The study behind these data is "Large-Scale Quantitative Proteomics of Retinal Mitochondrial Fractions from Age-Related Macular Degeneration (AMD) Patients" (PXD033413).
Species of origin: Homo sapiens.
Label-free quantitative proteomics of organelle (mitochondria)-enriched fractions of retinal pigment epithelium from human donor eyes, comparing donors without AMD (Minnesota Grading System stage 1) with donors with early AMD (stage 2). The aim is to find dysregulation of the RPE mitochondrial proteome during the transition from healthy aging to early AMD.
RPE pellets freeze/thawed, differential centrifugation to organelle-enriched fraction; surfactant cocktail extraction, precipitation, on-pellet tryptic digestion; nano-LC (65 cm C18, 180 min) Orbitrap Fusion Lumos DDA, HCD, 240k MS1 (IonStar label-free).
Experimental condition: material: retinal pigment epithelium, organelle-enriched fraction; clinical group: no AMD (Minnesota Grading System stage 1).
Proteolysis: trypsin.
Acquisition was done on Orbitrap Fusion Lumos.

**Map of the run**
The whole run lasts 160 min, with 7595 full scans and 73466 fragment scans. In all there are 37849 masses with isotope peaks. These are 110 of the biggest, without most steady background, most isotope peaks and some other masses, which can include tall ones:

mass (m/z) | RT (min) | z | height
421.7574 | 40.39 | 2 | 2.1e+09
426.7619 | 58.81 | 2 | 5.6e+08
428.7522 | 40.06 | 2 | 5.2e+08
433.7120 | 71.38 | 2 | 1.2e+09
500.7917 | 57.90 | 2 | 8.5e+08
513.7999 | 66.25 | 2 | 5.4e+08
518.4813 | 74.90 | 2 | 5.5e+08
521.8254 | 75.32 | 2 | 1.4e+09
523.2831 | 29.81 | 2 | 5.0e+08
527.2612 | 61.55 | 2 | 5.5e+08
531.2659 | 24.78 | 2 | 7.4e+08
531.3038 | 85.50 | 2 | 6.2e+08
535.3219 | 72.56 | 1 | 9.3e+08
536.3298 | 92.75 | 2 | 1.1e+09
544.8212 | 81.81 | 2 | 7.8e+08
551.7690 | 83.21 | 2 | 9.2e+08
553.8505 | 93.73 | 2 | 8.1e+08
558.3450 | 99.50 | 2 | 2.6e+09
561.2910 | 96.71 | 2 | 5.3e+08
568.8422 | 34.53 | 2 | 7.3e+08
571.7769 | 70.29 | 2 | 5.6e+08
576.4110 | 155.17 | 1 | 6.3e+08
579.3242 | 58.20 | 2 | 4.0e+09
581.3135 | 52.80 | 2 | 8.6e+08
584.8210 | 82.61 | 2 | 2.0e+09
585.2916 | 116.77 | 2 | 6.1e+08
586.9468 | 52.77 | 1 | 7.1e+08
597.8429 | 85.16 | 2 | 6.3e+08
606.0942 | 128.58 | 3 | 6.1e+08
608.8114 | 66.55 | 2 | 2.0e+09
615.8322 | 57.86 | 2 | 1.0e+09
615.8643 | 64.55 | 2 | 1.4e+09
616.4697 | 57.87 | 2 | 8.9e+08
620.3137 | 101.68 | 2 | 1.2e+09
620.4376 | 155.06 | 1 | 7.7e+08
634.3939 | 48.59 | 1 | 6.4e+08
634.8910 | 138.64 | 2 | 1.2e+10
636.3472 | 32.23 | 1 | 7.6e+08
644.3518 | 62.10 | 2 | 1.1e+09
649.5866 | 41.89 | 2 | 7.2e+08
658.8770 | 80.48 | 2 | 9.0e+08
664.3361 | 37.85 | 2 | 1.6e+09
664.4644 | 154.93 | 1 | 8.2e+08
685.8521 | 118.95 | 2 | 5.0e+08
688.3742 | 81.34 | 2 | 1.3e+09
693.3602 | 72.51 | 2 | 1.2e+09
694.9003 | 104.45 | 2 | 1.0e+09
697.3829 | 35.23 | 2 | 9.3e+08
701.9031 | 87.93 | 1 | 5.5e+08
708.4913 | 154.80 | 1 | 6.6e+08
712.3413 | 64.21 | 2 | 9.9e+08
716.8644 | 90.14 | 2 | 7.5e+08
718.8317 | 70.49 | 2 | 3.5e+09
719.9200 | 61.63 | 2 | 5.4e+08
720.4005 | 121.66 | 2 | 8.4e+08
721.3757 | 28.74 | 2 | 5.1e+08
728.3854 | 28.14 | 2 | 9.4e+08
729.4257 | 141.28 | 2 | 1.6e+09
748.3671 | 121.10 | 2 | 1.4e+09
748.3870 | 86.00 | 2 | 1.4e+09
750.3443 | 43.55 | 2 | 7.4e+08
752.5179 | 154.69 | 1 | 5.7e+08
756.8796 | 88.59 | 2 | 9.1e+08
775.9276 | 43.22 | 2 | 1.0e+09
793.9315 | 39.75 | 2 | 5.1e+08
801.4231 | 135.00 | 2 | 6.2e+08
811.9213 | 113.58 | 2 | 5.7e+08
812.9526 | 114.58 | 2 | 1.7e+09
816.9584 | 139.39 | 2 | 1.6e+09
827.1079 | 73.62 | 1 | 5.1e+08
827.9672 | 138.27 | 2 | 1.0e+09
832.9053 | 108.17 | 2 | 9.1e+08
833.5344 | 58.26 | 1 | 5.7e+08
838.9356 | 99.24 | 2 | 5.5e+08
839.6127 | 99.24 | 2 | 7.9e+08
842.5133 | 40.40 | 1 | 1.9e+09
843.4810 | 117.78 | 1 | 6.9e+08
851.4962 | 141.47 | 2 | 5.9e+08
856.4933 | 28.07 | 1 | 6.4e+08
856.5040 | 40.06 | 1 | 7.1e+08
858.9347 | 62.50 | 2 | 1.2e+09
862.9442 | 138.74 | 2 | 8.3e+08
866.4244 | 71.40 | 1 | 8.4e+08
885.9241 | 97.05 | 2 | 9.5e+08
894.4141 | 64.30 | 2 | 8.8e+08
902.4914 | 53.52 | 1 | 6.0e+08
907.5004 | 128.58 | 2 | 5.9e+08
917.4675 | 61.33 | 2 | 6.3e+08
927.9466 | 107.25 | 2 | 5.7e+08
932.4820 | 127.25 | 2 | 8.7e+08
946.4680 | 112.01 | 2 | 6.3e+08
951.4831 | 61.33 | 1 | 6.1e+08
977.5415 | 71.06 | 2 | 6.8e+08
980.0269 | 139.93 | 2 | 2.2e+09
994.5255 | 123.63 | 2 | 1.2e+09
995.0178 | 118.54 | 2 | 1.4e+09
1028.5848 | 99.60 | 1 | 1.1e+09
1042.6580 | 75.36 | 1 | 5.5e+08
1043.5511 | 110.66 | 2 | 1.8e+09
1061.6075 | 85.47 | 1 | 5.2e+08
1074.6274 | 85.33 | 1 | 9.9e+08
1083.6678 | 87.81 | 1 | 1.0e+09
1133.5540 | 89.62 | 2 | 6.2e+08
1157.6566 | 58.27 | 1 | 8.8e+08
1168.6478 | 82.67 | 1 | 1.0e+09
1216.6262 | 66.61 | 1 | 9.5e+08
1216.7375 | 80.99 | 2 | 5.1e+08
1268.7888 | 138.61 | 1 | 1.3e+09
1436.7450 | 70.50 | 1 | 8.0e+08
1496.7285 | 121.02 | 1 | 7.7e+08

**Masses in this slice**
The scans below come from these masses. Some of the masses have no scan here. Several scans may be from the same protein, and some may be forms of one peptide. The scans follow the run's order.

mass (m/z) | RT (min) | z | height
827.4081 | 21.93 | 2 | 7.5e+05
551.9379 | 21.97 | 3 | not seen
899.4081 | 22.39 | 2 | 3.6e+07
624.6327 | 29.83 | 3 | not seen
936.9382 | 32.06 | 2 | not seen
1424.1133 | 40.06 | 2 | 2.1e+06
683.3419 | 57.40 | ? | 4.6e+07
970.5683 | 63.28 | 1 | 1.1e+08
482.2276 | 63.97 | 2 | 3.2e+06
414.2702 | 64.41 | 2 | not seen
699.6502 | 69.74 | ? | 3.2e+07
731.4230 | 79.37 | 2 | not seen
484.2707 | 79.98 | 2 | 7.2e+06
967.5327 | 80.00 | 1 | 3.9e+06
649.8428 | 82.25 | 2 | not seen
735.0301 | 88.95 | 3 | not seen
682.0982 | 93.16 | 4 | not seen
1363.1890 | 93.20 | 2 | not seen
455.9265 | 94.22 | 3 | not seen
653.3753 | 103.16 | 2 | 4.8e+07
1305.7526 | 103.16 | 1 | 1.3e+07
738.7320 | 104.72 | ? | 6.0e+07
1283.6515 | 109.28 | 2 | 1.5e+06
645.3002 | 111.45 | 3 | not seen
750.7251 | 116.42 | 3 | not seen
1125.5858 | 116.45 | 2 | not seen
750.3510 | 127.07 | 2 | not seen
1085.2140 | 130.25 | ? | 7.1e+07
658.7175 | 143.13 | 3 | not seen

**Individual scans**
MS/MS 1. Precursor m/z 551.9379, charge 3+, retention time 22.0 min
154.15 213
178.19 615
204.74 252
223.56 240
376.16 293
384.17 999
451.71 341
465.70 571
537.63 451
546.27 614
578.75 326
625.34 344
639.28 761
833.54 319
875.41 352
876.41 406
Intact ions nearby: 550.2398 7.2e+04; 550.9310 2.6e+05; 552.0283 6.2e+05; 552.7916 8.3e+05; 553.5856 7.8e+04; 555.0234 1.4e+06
Putative peptide: RQGC[Carbamidomethyl]HQYVIHNNK - fairly confident, 90%
Source protein: Insulin receptor (INSR, P06213)
Fragment ions: 384.17 = b6²⁺, 639.28 = b5, 546.27 = p-NH3³⁺, 465.70 = b7²⁺, 625.34 = y5

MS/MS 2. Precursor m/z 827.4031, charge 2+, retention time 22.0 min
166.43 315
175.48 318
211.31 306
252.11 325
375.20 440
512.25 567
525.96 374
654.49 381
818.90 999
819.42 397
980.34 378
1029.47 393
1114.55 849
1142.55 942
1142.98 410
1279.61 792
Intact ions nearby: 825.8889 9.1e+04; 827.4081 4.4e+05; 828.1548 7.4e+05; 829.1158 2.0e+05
Putative peptide: RQGC[Carbamidomethyl]HQYVIHNNK - fairly confident, 90%
Source protein: Insulin receptor (INSR, P06213)
Fragment ions: 818.90 = p-NH3²⁺, 1142.55 = b9, 1114.55 = a9, 1279.61 = b10, 512.25 = y4, 375.20 = y3, 1029.47 = b8, 252.11 = int. HN

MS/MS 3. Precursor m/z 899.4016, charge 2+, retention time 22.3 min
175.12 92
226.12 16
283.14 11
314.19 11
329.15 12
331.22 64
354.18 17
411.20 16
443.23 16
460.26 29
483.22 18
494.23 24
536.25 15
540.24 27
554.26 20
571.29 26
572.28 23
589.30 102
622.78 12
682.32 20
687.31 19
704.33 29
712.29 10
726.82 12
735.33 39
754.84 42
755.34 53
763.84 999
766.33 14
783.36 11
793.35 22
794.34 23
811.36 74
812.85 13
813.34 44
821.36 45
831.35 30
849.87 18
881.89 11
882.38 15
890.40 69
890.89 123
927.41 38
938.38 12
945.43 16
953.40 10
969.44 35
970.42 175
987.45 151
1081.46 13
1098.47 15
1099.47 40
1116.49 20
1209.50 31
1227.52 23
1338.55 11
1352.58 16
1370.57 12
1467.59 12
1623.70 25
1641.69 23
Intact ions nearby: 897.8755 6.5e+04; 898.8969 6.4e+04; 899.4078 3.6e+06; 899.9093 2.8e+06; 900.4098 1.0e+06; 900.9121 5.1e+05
Putative peptide: VGDGPQQEPGEDEERR - confident, 99%
Source protein: Chloride intracellular channel protein 6 (CLIC6, Q96NY7)
Fragment ions: 763.84 = y13²⁺, 970.42 = y8-NH3, 987.45 = y8, 890.89 = p-NH3²⁺, 589.30 = y4, 175.12 = y1, 811.36 = b8, 890.40 = y7, 331.22 = y2, 755.34 = y13-NH3²⁺, 821.36 = y14²⁺, 754.84 = y13-H2O²⁺, 1099.47 = y9-NH3, 735.33 = y12²⁺, 969.44 = y8-H2O, 1209.50 = b12, 460.26 = y3, 704.33 = y5, 1623.70 = b15, 494.23 = y8²⁺, 794.34 = b8-NH3, 1227.52 = y10-NH3, 572.28 = y4-NH3, 793.35 = b8-H2O, 554.26 = b6, 1116.49 = y9, 682.32 = b7, 687.31 = y5-NH3, 483.22 = int. PQQE, 849.87 = y15²⁺, 354.18 = int. PQQ, 443.23 = y3-NH3, 411.20 = int. GPQQ, 226.12 = int. PQ, 536.25 = b6-H2O, 812.85 = y14-NH3²⁺, 726.82 = y12-NH3²⁺, 1467.59 = b14, 622.78 = y10²⁺, 329.15 = b4, 1338.55 = b13, 783.36 = a8, 283.14 = int. GPQ, 314.19 = y2-NH3

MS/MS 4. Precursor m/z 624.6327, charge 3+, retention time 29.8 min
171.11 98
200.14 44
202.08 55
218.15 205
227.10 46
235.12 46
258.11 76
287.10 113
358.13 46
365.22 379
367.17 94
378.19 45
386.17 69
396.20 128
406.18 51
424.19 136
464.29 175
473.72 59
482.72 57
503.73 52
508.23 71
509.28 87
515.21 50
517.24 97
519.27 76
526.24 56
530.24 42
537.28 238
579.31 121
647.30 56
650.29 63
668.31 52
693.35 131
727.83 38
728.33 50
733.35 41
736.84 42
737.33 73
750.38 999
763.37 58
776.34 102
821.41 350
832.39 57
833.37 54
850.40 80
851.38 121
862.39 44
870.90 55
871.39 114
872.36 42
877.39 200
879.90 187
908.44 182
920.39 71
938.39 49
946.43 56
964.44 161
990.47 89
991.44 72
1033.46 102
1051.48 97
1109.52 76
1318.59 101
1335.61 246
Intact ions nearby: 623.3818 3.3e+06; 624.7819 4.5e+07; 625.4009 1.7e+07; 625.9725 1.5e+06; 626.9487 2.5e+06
Putative peptide: LGTQHPESNSAGNDVFAK - confident, 99%
Source protein: Chloride intracellular channel protein 6 (CLIC6, Q96NY7)
Fragment ions: 750.38 = y7, 365.22 = y3, 821.41 = y8, 1335.61 = y13, 537.28 = b5, 218.15 = y2, 879.90 = y17²⁺, 908.44 = y9, 464.29 = y4, 964.44 = b9, 424.19 = int. GTQH, 693.35 = y6, 579.31 = y5, 871.39 = y17-NH3²⁺, 287.10 = int. GND, 1033.46 = b10-H2O, 1318.59 = y13-NH3, 171.11 = b2, 1051.48 = b10, 517.24 = b10-H2O²⁺, 367.17 = int. TQH, 509.28 = a5, 850.40 = b8, 1109.52 = y11, 519.27 = b5-H2O, 737.33 = y14²⁺ iso1, 386.17 = int. GNDV, 473.72 = b9-H2O²⁺, 763.37 = b7, 482.72 = b9²⁺, 832.39 = b8-H2O, 526.24 = b10²⁺, 946.43 = b9-H2O, 647.30 = b13²⁺, 870.90 = y17-H2O²⁺, 202.08 = int. SN, 668.31 = y13²⁺, 728.33 = y14-NH3²⁺, 227.10 = int. PE, 235.12 = int. HP, 358.13 = int. AGND, 200.14 = y2-H2O, 736.84 = y14²⁺, 733.35 = y7-NH3, 727.83 = y14-H2O²⁺

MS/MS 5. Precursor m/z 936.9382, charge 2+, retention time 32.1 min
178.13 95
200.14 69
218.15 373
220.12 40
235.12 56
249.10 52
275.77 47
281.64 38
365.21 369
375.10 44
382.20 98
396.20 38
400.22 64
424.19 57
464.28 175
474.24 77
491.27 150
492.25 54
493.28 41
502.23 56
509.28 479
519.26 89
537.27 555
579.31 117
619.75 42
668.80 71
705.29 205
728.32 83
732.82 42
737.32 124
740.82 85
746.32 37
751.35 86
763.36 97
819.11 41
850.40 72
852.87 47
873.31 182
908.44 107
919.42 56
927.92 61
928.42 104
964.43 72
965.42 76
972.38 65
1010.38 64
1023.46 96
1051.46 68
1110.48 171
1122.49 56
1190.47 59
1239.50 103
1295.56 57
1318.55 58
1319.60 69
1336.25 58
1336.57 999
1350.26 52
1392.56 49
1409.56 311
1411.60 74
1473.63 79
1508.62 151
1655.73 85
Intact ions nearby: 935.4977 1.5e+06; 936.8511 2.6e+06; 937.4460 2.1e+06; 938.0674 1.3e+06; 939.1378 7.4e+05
Relative to scan 4, this peptide measures about 0.99 Da heavier. Recurring here: scan 4's b7, b8, b9, b10, y2, y3, y4 and y5. Moved by the same mass, divided by the ion's charge: that scan's y7 to 751.35, y11 to 1110.48, y13 to 1336.57, y13²⁺ to 668.80, y14²⁺ to 737.32.
Putative peptide: LGTQHPESNSAGN[Deamidated]DVFAK - leaning, 80%; else LGTQHPESN[Deamidated]SAGNDVFAK - doubtful, 15%
Positional isomers that this scan does not fully resolve.
Source protein: Chloride intracellular channel protein 6 (CLIC6, Q96NY7)
Fragment ions, taking the likeliest candidate: 1336.57 = y13, 537.27 = b5, 509.28 = a5, 218.15 = y2, 365.21 = y3, 1409.56 = b14, 705.29 = b14²⁺, 464.28 = y4, 1110.48 = y11, 1508.62 = b15, 737.32 = y14²⁺, 579.31 = y5, 928.42 = p-NH3²⁺, 382.20 = b4-H2O, 763.36 = b7, 1023.46 = y10, 519.26 = b5-H2O, 751.35 = y7, 1655.73 = b16, 728.32 = y14-H2O²⁺, 1473.63 = y14, 964.43 = b9, 850.40 = b8, 668.80 = y13²⁺, 200.14 = y2-H2O, 1051.46 = b10, 400.22 = b4, 927.92 = p-H2O²⁺, 424.19 = int. GTQH, 1122.49 = b11, 235.12 = int. HP, 1392.56 = b14-NH3, 746.32 = b15-NH3²⁺

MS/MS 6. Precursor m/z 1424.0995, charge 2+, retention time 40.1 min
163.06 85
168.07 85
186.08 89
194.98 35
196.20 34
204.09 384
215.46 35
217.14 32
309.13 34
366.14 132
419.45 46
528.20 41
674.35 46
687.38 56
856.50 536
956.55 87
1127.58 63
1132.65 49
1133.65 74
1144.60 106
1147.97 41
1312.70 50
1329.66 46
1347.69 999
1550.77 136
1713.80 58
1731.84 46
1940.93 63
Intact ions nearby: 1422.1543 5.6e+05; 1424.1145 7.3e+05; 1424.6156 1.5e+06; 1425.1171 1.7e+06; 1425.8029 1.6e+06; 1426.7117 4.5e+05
Putative peptide: unidentified

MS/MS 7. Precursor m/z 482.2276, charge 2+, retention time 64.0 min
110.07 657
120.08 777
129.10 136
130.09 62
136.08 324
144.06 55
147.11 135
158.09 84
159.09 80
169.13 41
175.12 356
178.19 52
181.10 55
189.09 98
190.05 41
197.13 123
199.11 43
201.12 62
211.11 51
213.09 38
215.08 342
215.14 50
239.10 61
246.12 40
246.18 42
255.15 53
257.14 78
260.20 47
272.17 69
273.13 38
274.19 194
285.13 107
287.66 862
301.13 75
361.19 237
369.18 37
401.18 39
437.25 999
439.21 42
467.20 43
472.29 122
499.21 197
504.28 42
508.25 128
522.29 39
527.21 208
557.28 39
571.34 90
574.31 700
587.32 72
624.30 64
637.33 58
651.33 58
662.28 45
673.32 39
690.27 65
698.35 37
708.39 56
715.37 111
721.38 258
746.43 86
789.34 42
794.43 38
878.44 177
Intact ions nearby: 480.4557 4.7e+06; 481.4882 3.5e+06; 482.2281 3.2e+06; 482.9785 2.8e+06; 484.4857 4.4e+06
Putative peptide: C[Pyro-carbamidomethyl]VFHYVR - leaning, 75%
Source protein: Peroxisome assembly protein 12 (PEX12, O00623), if the peptide is right
Fragment ions: 437.25 = y3, 287.66 = y4²⁺, 120.08 = imm F, 574.31 = y4, 110.07 = imm H, 175.12 = y1, 215.08 = a2, 136.08 = imm Y, 721.38 = y5, 361.19 = y5²⁺, 527.21 = b4, 499.21 = a4, 274.19 = y2, 285.13 = int. FH, 158.09 = y1-NH3, 257.14 = int. FH-CO, 301.13 = int. HY, 690.27 = b5, 662.28 = a5, 789.34 = b6, 557.28 = y4-NH3, 273.13 = int. HY-CO

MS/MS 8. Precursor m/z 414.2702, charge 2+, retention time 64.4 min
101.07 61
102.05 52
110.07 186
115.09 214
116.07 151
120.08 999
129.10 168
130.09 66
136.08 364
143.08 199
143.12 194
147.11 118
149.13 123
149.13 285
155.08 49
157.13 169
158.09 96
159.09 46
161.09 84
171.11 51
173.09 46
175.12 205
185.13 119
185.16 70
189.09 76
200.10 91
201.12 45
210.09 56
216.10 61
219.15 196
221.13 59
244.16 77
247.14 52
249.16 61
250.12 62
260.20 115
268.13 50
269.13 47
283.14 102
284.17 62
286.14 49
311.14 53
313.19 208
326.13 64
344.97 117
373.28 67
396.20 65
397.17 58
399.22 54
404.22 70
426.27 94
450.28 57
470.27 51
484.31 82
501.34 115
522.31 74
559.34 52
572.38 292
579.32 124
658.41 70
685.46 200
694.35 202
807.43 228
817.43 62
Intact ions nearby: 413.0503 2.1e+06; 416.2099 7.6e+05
Putative peptide: AALAQLLK - confident, 99%
Source protein: Leucine-rich repeat transmembrane protein FLRT2 (FLRT2, O43155)
Fragment ions: 572.38 = y5, 115.09 = a2, 685.46 = y6, 143.08 = b2, 129.10 = y1-H2O, 147.11 = y1, 501.34 = y4, 260.20 = y2, 484.31 = y4-NH3, 373.28 = y3, 130.09 = y1-NH3, 101.07 = imm Q
Probably mixed in: STFVLDEFKR, 3+, precursor 414.55. Ions: 175.12 = y1, 189.09 = b2, 450.28 = y3, 579.32 = y4, 694.35 = y5, 807.43 = y6

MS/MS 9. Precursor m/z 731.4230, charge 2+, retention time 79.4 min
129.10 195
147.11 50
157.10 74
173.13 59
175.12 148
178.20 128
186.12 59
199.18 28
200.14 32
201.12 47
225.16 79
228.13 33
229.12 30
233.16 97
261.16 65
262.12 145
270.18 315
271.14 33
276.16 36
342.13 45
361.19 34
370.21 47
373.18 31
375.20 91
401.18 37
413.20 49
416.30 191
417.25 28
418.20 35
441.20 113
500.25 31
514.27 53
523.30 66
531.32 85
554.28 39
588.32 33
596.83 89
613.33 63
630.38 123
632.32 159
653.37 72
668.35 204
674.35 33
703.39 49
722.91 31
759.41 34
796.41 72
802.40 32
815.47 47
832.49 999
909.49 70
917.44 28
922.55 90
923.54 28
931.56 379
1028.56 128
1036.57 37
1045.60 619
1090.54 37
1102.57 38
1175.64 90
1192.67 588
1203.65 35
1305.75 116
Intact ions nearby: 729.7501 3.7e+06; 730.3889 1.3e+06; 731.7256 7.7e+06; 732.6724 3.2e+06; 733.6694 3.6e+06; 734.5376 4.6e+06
Putative peptide: GVIFNVTTVDLKR - confident, 99%
Source protein: Chloride intracellular channel protein 6 (CLIC6, Q96NY7)
Fragment ions: 832.49 = y7, 1045.60 = y9, 1192.67 = y10, 931.56 = y8, 270.18 = b3, 129.10 = a2, 416.30 = y3, 175.12 = y1, 262.12 = int. FN, 1028.56 = y9-NH3, 630.38 = y5, 1305.75 = y11, 233.16 = int. IF-CO, 375.20 = int. IFN, 1175.64 = y10-NH3, 596.83 = y10²⁺, 531.32 = y4, 157.10 = b2, 653.37 = y11²⁺, 523.30 = y9²⁺, 261.16 = int. IF, 613.33 = b6-NH3, 173.13 = int. VT-CO, 514.27 = b5-NH3, 201.12 = int. VT, 361.19 = int. FNV, 588.32 = y10-NH3²⁺, 722.91 = p-NH3²⁺, 229.12 = int. DL, 417.25 = b4

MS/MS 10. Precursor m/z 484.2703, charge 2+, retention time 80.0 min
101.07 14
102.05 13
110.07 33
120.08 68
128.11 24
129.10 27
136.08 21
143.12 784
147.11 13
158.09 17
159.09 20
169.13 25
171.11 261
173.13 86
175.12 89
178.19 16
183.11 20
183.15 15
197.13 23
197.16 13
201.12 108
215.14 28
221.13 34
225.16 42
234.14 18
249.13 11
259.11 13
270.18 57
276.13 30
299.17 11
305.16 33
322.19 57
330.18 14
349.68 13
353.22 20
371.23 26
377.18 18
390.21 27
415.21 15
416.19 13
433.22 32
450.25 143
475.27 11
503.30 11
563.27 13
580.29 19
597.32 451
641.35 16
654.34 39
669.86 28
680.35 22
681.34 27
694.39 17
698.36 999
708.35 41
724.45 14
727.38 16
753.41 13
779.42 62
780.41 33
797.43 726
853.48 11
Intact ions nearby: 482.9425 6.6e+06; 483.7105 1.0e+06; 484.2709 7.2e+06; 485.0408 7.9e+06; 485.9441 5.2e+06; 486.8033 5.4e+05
Putative peptide: GIVTFQFR - confident, 99%
Source protein: Alpha-1,3-mannosyl-glycoprotein 2-beta-N-acetylglucosaminyltransferase (MGAT1, P26572)
Fragment ions: 698.36 = y5, 143.12 = a2, 797.43 = y6, 597.32 = y4, 171.11 = b2, 450.25 = y3, 201.12 = int. VT, 175.12 = y1, 173.13 = int. VT-CO, 120.08 = imm F, 779.42 = y6-H2O, 270.18 = b3, 322.19 = y2, 221.13 = int. TF-CO, 780.41 = y6-NH3, 305.16 = y2-NH3, 433.22 = y3-NH3, 276.13 = int. FQ, 390.21 = y6-H2O²⁺, 681.34 = y5-NH3, 371.23 = b4, 680.35 = y5-H2O, 183.11 = int. VT-H2O, 353.22 = b4-H2O, 580.29 = y4-NH3, 377.18 = int. TFQ, 158.09 = y1-NH3, 101.07 = imm Q, 349.68 = y5²⁺, 475.27 = p-H2O²⁺, 249.13 = int. TF

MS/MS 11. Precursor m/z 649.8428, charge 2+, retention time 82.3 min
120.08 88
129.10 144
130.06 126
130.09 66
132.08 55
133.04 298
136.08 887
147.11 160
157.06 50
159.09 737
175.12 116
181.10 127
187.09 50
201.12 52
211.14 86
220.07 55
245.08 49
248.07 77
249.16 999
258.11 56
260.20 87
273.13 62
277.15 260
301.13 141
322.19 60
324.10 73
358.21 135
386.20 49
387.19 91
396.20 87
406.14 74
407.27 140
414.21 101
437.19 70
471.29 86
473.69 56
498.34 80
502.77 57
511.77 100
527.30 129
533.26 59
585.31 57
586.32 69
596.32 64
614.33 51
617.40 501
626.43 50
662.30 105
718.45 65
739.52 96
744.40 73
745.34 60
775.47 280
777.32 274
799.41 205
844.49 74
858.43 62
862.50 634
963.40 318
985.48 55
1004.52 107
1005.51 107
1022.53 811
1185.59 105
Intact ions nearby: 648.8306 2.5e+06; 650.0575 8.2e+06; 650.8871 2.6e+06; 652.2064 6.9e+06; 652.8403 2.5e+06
Putative peptide: LYC[Carbamidomethyl]SGTPLFLK - confident, 99%
Source protein: Retinal-specific phospholipid-transporting ATPase ABCA4 (ABCA4, P78363)
Fragment ions: 249.16 = a2, 136.08 = imm Y, 1022.53 = y9, 862.50 = y8, 617.40 = y5, 133.04 = imm C(cam), 775.47 = y7, 277.15 = b2, 147.11 = y1, 129.10 = y1-H2O, 407.27 = y3, 358.21 = int. PLF, 1005.51 = y9-NH3, 1004.52 = y9-H2O, 1185.59 = y10, 511.77 = y9²⁺, 120.08 = imm F, 260.20 = y2, 211.14 = int. PL, 471.29 = int. PLFL, 248.07 = int. C[Carbamidomethyl]S, 406.14 = int. C[Carbamidomethyl]SGT, 844.49 = y8-H2O, 324.10 = int. YC[Carbamidomethyl], 437.19 = b3, 130.09 = y1-NH3, 718.45 = y6, 502.77 = y9-H2O²⁺, 220.07 = int. C[Carbamidomethyl]S-CO

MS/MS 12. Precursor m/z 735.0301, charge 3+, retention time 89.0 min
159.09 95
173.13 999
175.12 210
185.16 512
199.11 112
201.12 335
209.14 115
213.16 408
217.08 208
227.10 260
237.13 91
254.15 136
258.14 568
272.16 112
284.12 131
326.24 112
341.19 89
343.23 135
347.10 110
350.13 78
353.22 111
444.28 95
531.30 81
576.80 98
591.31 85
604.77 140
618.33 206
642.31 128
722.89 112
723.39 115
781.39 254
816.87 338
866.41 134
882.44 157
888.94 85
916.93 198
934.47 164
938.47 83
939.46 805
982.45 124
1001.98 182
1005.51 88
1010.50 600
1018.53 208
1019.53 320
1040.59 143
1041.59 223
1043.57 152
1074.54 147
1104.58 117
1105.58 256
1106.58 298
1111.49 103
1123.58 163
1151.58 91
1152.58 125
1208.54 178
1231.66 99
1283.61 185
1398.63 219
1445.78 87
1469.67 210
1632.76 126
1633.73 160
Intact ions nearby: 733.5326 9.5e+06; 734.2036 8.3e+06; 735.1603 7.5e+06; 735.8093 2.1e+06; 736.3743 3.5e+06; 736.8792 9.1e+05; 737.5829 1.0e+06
Putative peptide: SLGLTVYADC[Carbamidomethyl]LAGTYSGGNKR - confident, 99%
Source protein: Retinal-specific phospholipid-transporting ATPase ABCA4 (ABCA4, P78363)
Fragment ions: 173.13 = a2, 939.46 = y9, 1010.50 = y10, 258.14 = b3, 816.87 = y15²⁺, 201.12 = b2, 1106.58 = y11-H2O iso1, 1105.58 = y11-H2O, 781.39 = y7, 1398.63 = y13, 1469.67 = y14, 175.12 = y1, 618.33 = y6, 916.93 = y17²⁺, 1283.61 = y12, 1001.98 = y19²⁺, 1123.58 = y11, 882.44 = y8, 254.15 = int. GLT-H2O, 866.41 = y16²⁺, 642.31 = y12²⁺, 272.16 = int. GLT, 353.22 = b4-H2O, 347.10 = int. ADC[Carbamidomethyl], 531.30 = y5

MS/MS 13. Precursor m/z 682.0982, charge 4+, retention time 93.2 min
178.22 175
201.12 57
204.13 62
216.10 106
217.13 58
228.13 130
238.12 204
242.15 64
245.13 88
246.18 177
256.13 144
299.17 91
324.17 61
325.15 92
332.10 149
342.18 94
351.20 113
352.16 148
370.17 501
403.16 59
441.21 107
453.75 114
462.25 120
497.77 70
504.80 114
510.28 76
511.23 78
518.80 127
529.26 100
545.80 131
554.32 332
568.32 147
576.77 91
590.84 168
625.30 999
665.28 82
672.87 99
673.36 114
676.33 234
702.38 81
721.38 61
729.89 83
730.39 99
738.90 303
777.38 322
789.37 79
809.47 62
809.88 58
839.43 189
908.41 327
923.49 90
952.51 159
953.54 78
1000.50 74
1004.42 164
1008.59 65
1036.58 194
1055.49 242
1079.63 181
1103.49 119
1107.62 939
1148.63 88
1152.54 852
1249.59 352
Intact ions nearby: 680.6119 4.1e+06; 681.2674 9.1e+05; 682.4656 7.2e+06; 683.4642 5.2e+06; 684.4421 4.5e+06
Putative peptide: RKPADLQNLAPGTNPPFMTFD[Dehydrated]GEVK - leaning, 75%; else RKPADLQNLAPGTNPPFMTFDGE[Dehydrated]VK - doubtful, 10%
Positional isomers that this scan does not fully resolve.
Source protein: Chloride intracellular channel protein 6 (CLIC6, Q96NY7)
Fragment ions, taking the likeliest candidate: 625.30 = y11²⁺, 1107.62 = b10, 1152.54 = y10, 370.17 = int. PGTN, 1249.59 = y11, 554.32 = b10²⁺, 908.41 = y8, 777.38 = y7, 738.90 = b14²⁺, 1055.49 = y9, 676.33 = y6, 1036.58 = b9, 1079.63 = a10, 246.18 = y2, 568.32 = b5, 256.13 = y5-H2O²⁺, 545.80 = b10-NH3²⁺, 228.13 = int. NL, 518.80 = b9²⁺, 462.25 = b8²⁺, 453.75 = b8-NH3²⁺, 673.36 = b13-NH3²⁺, 216.10 = int. TN, 529.26 = y5, 730.39 = b14-NH3²⁺, 672.87 = b13-H2O²⁺, 342.18 = int. PPF, 299.17 = int. NLA, 576.77 = y10²⁺, 245.13 = int. PF, 729.89 = b14-H2O²⁺, 510.28 = b9-NH3²⁺, 1008.59 = a9, 242.15 = int. LQ, 809.47 = b7, 403.16 = int. TFD[Dehydrated]G, 217.13 = int. PF-CO, 809.88 = y15²⁺

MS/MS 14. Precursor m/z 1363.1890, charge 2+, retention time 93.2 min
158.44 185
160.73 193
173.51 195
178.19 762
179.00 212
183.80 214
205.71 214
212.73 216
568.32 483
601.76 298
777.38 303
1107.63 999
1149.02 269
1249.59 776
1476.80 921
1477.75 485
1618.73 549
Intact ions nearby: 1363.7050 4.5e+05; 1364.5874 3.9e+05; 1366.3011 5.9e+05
Putative peptide: RKPADLQNLAPGTNPPFMTFD[Dehydrated]GEVK - doubtful, 25%; else RKPADLQNLAPGTNPPFMT[Dehydrated]FDGEVK - doubtful, 10%
Positional isomers that this scan does not fully resolve.
Source protein: Chloride intracellular channel protein 6 (CLIC6, Q96NY7), if the peptide is right
Fragment ions, taking the likeliest candidate: 1107.63 = b10, 1476.80 = b14, 1249.59 = y11, 1618.73 = y15, 568.32 = b5, 777.38 = y7

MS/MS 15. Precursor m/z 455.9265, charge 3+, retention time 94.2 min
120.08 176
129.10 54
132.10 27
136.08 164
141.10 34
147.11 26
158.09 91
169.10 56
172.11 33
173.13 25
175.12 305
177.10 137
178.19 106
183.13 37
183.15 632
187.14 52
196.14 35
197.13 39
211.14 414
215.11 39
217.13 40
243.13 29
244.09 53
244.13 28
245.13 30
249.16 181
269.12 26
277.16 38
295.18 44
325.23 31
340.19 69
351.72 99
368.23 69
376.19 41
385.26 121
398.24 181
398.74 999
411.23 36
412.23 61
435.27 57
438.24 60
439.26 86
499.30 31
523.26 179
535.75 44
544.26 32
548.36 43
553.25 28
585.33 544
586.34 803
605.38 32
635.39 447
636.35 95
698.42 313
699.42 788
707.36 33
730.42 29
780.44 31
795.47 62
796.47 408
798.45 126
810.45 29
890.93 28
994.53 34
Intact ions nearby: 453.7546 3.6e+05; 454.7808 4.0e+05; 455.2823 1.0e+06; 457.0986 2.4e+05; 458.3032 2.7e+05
Putative peptide: unassigned

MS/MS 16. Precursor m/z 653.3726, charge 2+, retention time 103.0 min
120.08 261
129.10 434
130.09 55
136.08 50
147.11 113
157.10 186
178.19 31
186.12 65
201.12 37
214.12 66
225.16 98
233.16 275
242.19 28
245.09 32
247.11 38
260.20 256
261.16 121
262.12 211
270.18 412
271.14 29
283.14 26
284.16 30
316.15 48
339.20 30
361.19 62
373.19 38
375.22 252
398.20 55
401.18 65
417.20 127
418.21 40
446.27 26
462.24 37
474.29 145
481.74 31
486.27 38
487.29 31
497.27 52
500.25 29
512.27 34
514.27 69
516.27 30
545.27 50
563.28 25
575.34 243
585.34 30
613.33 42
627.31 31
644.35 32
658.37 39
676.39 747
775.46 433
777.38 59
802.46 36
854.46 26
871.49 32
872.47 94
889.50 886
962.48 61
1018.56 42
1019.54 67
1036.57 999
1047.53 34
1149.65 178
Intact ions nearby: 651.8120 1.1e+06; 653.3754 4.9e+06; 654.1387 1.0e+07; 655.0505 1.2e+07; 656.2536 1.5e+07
Against scan 9, this peptide measures about 156.10 Da lighter. Shared peaks include that scan's b2 and b3. Shifted by that mass: scan 9's y3 to 260.20 (y2 here), y5 to 474.29 (y4 here), y7 to 676.39 (y6 here), y8 to 775.46 (y7 here), y9 to 889.50 (y8 here).
Putative peptide: GVIFNVTTVDLK - confident, 99%
Source protein: Chloride intracellular channel protein 6 (CLIC6, Q96NY7)
Fragment ions: 1036.57 = y9, 889.50 = y8, 676.39 = y6, 129.10 = a2, 775.46 = y7, 270.18 = b3, 233.16 = int. IF-CO, 120.08 = imm F, 260.20 = y2, 575.34 = y5, 262.12 = int. FN, 157.10 = b2, 1149.65 = y10, 474.29 = y4, 417.20 = int. TTVD, 261.16 = int. IF, 147.11 = y1, 872.47 = y8-NH3, 514.27 = b5-NH3, 1019.54 = y9-NH3, 214.12 = int. NV, 186.12 = int. NV-CO, 361.19 = int. FNV, 130.09 = y1-NH3, 316.15 = int. TVD, 613.33 = b6-NH3, 1018.56 = y9-H2O, 201.12 = int. VT, 462.24 = int. FNVT, 871.49 = y8-H2O, 242.19 = a3

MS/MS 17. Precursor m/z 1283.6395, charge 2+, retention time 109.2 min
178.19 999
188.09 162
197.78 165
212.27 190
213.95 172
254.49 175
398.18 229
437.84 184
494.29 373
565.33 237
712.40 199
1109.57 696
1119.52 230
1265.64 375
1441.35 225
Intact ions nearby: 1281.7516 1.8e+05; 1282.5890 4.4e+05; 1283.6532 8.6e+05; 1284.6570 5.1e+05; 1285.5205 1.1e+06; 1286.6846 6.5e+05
Putative peptide: LGTQHPESNSAGNDVFAKFSAFIK selected as M+1 - tentative, 60%
Source protein: Chloride intracellular channel protein 6 (CLIC6, Q96NY7), if the peptide is right
Fragment ions: 565.33 = y5, 712.40 = y6

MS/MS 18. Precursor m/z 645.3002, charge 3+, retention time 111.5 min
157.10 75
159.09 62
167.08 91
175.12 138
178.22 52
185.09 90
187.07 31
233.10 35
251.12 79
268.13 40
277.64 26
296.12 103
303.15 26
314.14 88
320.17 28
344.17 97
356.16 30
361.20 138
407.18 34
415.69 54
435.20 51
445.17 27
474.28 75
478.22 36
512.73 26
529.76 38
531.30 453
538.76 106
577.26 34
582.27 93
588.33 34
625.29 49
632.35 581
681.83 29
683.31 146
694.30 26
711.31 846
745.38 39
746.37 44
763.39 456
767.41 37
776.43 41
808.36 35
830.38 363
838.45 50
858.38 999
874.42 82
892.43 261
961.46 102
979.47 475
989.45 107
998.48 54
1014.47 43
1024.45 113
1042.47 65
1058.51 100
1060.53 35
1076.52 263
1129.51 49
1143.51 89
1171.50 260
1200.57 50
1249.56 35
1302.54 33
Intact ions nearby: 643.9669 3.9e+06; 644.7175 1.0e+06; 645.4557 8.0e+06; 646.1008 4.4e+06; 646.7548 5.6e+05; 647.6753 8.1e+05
Putative peptide: YRDFEFPSEMTGIWR - confident, 99%
Source protein: Chloride intracellular channel protein 6 (CLIC6, Q96NY7)
Fragment ions: 858.38 = b6, 711.31 = b5, 632.35 = y5, 979.47 = y8, 763.39 = y6, 531.30 = y4, 830.38 = a6, 1076.52 = y9, 892.43 = y7, 1171.50 = b9, 683.31 = a5, 175.12 = y1, 361.20 = y2, 1024.45 = b8-H2O, 538.76 = y9²⁺, 296.12 = int. PSE-H2O, 961.46 = y8-H2O, 1058.51 = y9-H2O, 344.17 = y2-NH3, 582.27 = b4, 167.08 = int. PS-H2O, 185.09 = int. PS, 1143.51 = a9, 314.14 = int. PSE, 874.42 = y7-H2O, 474.28 = y3, 157.10 = int. PS-CO, 1042.47 = b8, 159.09 = imm W, 435.20 = b3, 1014.47 = a8, 745.38 = y6-H2O, 529.76 = y9-H2O²⁺, 478.22 = b7²⁺, 233.10 = int. MT, 1302.54 = b10, 356.16 = b5²⁺, 320.17 = b2, 445.17 = int. PSEM, 303.15 = b2-NH3, 512.73 = b8-H2O²⁺

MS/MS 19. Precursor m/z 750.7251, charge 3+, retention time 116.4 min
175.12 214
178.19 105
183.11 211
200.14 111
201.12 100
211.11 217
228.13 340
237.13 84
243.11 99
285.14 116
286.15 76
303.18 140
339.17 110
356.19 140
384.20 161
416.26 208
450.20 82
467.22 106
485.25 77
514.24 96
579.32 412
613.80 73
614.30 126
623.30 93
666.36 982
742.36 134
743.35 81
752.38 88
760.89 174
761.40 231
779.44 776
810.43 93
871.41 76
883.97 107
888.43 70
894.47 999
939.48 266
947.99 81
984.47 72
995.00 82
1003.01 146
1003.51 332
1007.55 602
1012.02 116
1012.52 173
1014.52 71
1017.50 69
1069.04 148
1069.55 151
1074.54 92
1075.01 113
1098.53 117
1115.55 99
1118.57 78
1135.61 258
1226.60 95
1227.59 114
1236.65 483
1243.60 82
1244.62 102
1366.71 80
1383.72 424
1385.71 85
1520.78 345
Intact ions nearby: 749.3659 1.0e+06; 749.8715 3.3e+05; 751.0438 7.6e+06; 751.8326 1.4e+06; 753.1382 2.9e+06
Putative peptide: LNQQFVHFTQLDLSYLQR - confident, 99%
Source protein: Alpha-1,3-mannosyl-glycoprotein 2-beta-N-acetylglucosaminyltransferase (MGAT1, P26572)
Fragment ions: 894.47 = y7, 666.36 = y5, 779.44 = y6, 1007.55 = y8, 1236.65 = y10, 1383.72 = y11, 579.32 = y4, 1520.78 = y12, 228.13 = b2, 1003.51 = y16-NH3²⁺, 939.48 = y15-NH3²⁺, 1135.61 = y9, 761.40 = y12²⁺ iso1, 211.11 = b2-NH3, 175.12 = y1, 183.11 = int. LS-H2O, 416.26 = y3, 760.89 = y12²⁺, 1012.52 = y16²⁺ iso1, 384.20 = int. FVH, 1069.04 = y17²⁺, 1003.01 = y16-H2O²⁺, 303.18 = y2, 356.19 = b3, 1098.53 = b9-NH3, 1012.02 = y16²⁺, 285.14 = int. HF, 1227.59 = b10-NH3 iso1, 200.14 = a2, 339.17 = b3-NH3, 883.97 = y14²⁺, 467.22 = b4-NH3, 201.12 = int. LS, 243.11 = int. NQ, 1115.55 = b9, 514.24 = int. HFTQ, 1226.60 = b10-NH3, 810.43 = y13²⁺, 752.38 = y12-NH3²⁺, 237.13 = int. VH, 947.99 = y15²⁺, 1366.71 = y11-NH3, 1118.57 = y9-NH3, 485.25 = int. VHFT, 286.15 = y2-NH3, 613.80 = b10-NH3²⁺, 1014.52 = b8

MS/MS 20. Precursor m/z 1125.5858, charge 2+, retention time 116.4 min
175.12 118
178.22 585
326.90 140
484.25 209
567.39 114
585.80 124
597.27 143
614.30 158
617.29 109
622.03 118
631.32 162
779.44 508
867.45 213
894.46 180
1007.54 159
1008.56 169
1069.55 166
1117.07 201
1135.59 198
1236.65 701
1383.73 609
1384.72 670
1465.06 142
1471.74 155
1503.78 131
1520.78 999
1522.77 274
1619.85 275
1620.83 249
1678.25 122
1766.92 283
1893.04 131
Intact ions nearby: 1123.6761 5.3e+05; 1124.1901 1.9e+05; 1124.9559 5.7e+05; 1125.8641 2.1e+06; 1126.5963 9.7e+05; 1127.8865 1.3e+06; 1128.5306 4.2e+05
The same neutral mass as scan 19, in a different charge state and at about the same time. Shared peaks include that scan's y1, y6, y7, y8, y10, y11 and y12.
Putative peptide: LNQQFVHFTQLDLSYLQR - confident, 99%
Source protein: Alpha-1,3-mannosyl-glycoprotein 2-beta-N-acetylglucosaminyltransferase (MGAT1, P26572)
Fragment ions: 1520.78 = y12, 1236.65 = y10, 1384.72 = y11 iso1, 1383.73 = y11, 779.44 = y6, 1766.92 = y14, 1619.85 = y13, 867.45 = b7, 484.25 = b4, 1117.07 = p-NH3²⁺, 894.46 = y7, 631.32 = b5, 1007.54 = y8, 614.30 = b5-NH3, 1471.74 = b12, 175.12 = y1

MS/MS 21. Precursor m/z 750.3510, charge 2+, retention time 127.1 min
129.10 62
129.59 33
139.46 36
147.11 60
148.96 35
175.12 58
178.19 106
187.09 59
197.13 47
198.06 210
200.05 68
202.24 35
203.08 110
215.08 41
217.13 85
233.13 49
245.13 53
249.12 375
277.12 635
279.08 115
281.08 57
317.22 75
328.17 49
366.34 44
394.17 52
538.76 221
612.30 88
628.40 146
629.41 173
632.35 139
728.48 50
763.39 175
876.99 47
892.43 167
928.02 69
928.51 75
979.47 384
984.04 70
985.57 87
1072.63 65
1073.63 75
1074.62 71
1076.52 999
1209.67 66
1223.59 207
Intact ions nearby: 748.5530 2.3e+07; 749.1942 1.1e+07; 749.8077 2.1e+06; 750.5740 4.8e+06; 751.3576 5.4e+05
Against scan 18, this peptide measures about 434.19 Da lighter. Shared peaks include scan 18's y1, y5, y6, y7, y8, y9 and y9²⁺. Shifted by that mass: scan 18's b5 to 277.12 (b2 here).
Putative peptide: FEFPSEMTGIWR - confident, 99%
Source protein: Chloride intracellular channel protein 6 (CLIC6, Q96NY7)
Fragment ions: 1076.52 = y9, 277.12 = b2, 979.47 = y8, 249.12 = a2, 538.76 = y9²⁺, 1223.59 = y10, 763.39 = y6, 892.43 = y7, 632.35 = y5, 612.30 = y10²⁺, 217.13 = int. FP-CO, 175.12 = y1, 245.13 = int. FP

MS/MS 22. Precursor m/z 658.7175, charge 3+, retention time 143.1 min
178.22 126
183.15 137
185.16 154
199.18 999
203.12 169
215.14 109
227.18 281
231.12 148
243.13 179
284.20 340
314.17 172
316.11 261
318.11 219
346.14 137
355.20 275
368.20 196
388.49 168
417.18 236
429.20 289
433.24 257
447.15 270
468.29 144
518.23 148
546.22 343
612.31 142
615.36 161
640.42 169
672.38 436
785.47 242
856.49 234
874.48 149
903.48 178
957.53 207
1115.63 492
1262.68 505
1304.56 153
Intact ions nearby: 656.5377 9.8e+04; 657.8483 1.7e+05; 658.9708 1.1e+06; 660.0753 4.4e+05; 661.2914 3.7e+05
Putative peptide: LIGLTTIFSATALGFLAHK - confident, 99%
Source protein: Amine oxidase [flavin-containing] B (MAOB, P27338)
Fragment ions: 199.18 = a2, 1262.68 = y12, 1115.63 = y11, 672.38 = y6, 284.20 = b3, 227.18 = b2, 785.47 = y7, 856.49 = y8, 957.53 = y9, 615.36 = y5, 874.48 = y17²⁺, 468.29 = y4, 215.14 = int. LT

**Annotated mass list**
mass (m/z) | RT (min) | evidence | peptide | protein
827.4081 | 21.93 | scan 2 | RQGC[Carbamidomethyl]HQYVIHNNK | INSR
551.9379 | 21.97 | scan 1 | RQGC[Carbamidomethyl]HQYVIHNNK | INSR
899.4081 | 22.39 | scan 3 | VGDGPQQEPGEDEERR | CLIC6
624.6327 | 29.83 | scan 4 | LGTQHPESNSAGNDVFAK | CLIC6
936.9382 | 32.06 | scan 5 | LGTQHPESNSAGN[Deamidated]DVFAK (site uncertain) | CLIC6
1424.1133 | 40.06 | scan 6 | not assigned | -
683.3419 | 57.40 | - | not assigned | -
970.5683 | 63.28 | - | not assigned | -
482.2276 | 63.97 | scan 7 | C[Pyro-carbamidomethyl]VFHYVR (uncertain) | PEX12, if the peptide is right
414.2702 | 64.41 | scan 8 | AALAQLLK | FLRT2
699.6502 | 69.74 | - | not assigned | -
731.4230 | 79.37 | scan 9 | GVIFNVTTVDLKR | CLIC6
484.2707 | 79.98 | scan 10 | GIVTFQFR | MGAT1
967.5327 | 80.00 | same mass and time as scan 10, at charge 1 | GIVTFQFR | MGAT1
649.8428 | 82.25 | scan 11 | LYC[Carbamidomethyl]SGTPLFLK | ABCA4
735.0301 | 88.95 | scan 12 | SLGLTVYADC[Carbamidomethyl]LAGTYSGGNKR | ABCA4
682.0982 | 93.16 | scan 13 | RKPADLQNLAPGTNPPFMTFD[Dehydrated]GEVK (site uncertain) | CLIC6
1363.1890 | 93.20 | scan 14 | RKPADLQNLAPGTNPPFMTFD[Dehydrated]GEVK (only a guess) | CLIC6, if the peptide is right
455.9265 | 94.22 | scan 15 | not assigned | -
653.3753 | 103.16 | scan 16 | GVIFNVTTVDLK | CLIC6
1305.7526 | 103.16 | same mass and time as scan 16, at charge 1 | GVIFNVTTVDLK | CLIC6
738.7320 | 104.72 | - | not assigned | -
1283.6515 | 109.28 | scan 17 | LGTQHPESNSAGNDVFAKFSAFIK selected as M+1 (uncertain) | CLIC6, if the peptide is right
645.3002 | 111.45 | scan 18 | YRDFEFPSEMTGIWR | CLIC6
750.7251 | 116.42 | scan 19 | LNQQFVHFTQLDLSYLQR | MGAT1
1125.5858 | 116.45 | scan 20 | LNQQFVHFTQLDLSYLQR | MGAT1
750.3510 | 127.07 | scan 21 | FEFPSEMTGIWR | CLIC6
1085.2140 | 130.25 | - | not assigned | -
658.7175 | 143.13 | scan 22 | LIGLTTIFSATALGFLAHK | MAOB

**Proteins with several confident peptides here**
- Scans 3, 4, 5, 9, 13, 16, 18 and 21: 7 peptides of Chloride intracellular channel protein 6 (CLIC6, Q96NY7). These scans cover residues 359-374, 501-537, 559-576 and 657-671 of its 704 residues. Scans 14 and 17 may belong here too.
- Scans 10, 19 and 20: 2 peptides of Alpha-1,3-mannosyl-glycoprotein 2-beta-N-acetylglucosaminyltransferase (MGAT1, P26572). These scans cover residues 334-351 and 418-425 of its 445 residues.
- Scans 11 and 12: 2 peptides of Retinal-specific phospholipid-transporting ATPase ABCA4 (ABCA4, P78363). These scans cover residues 1138-1148 and 2057-2077 of its 2273 residues.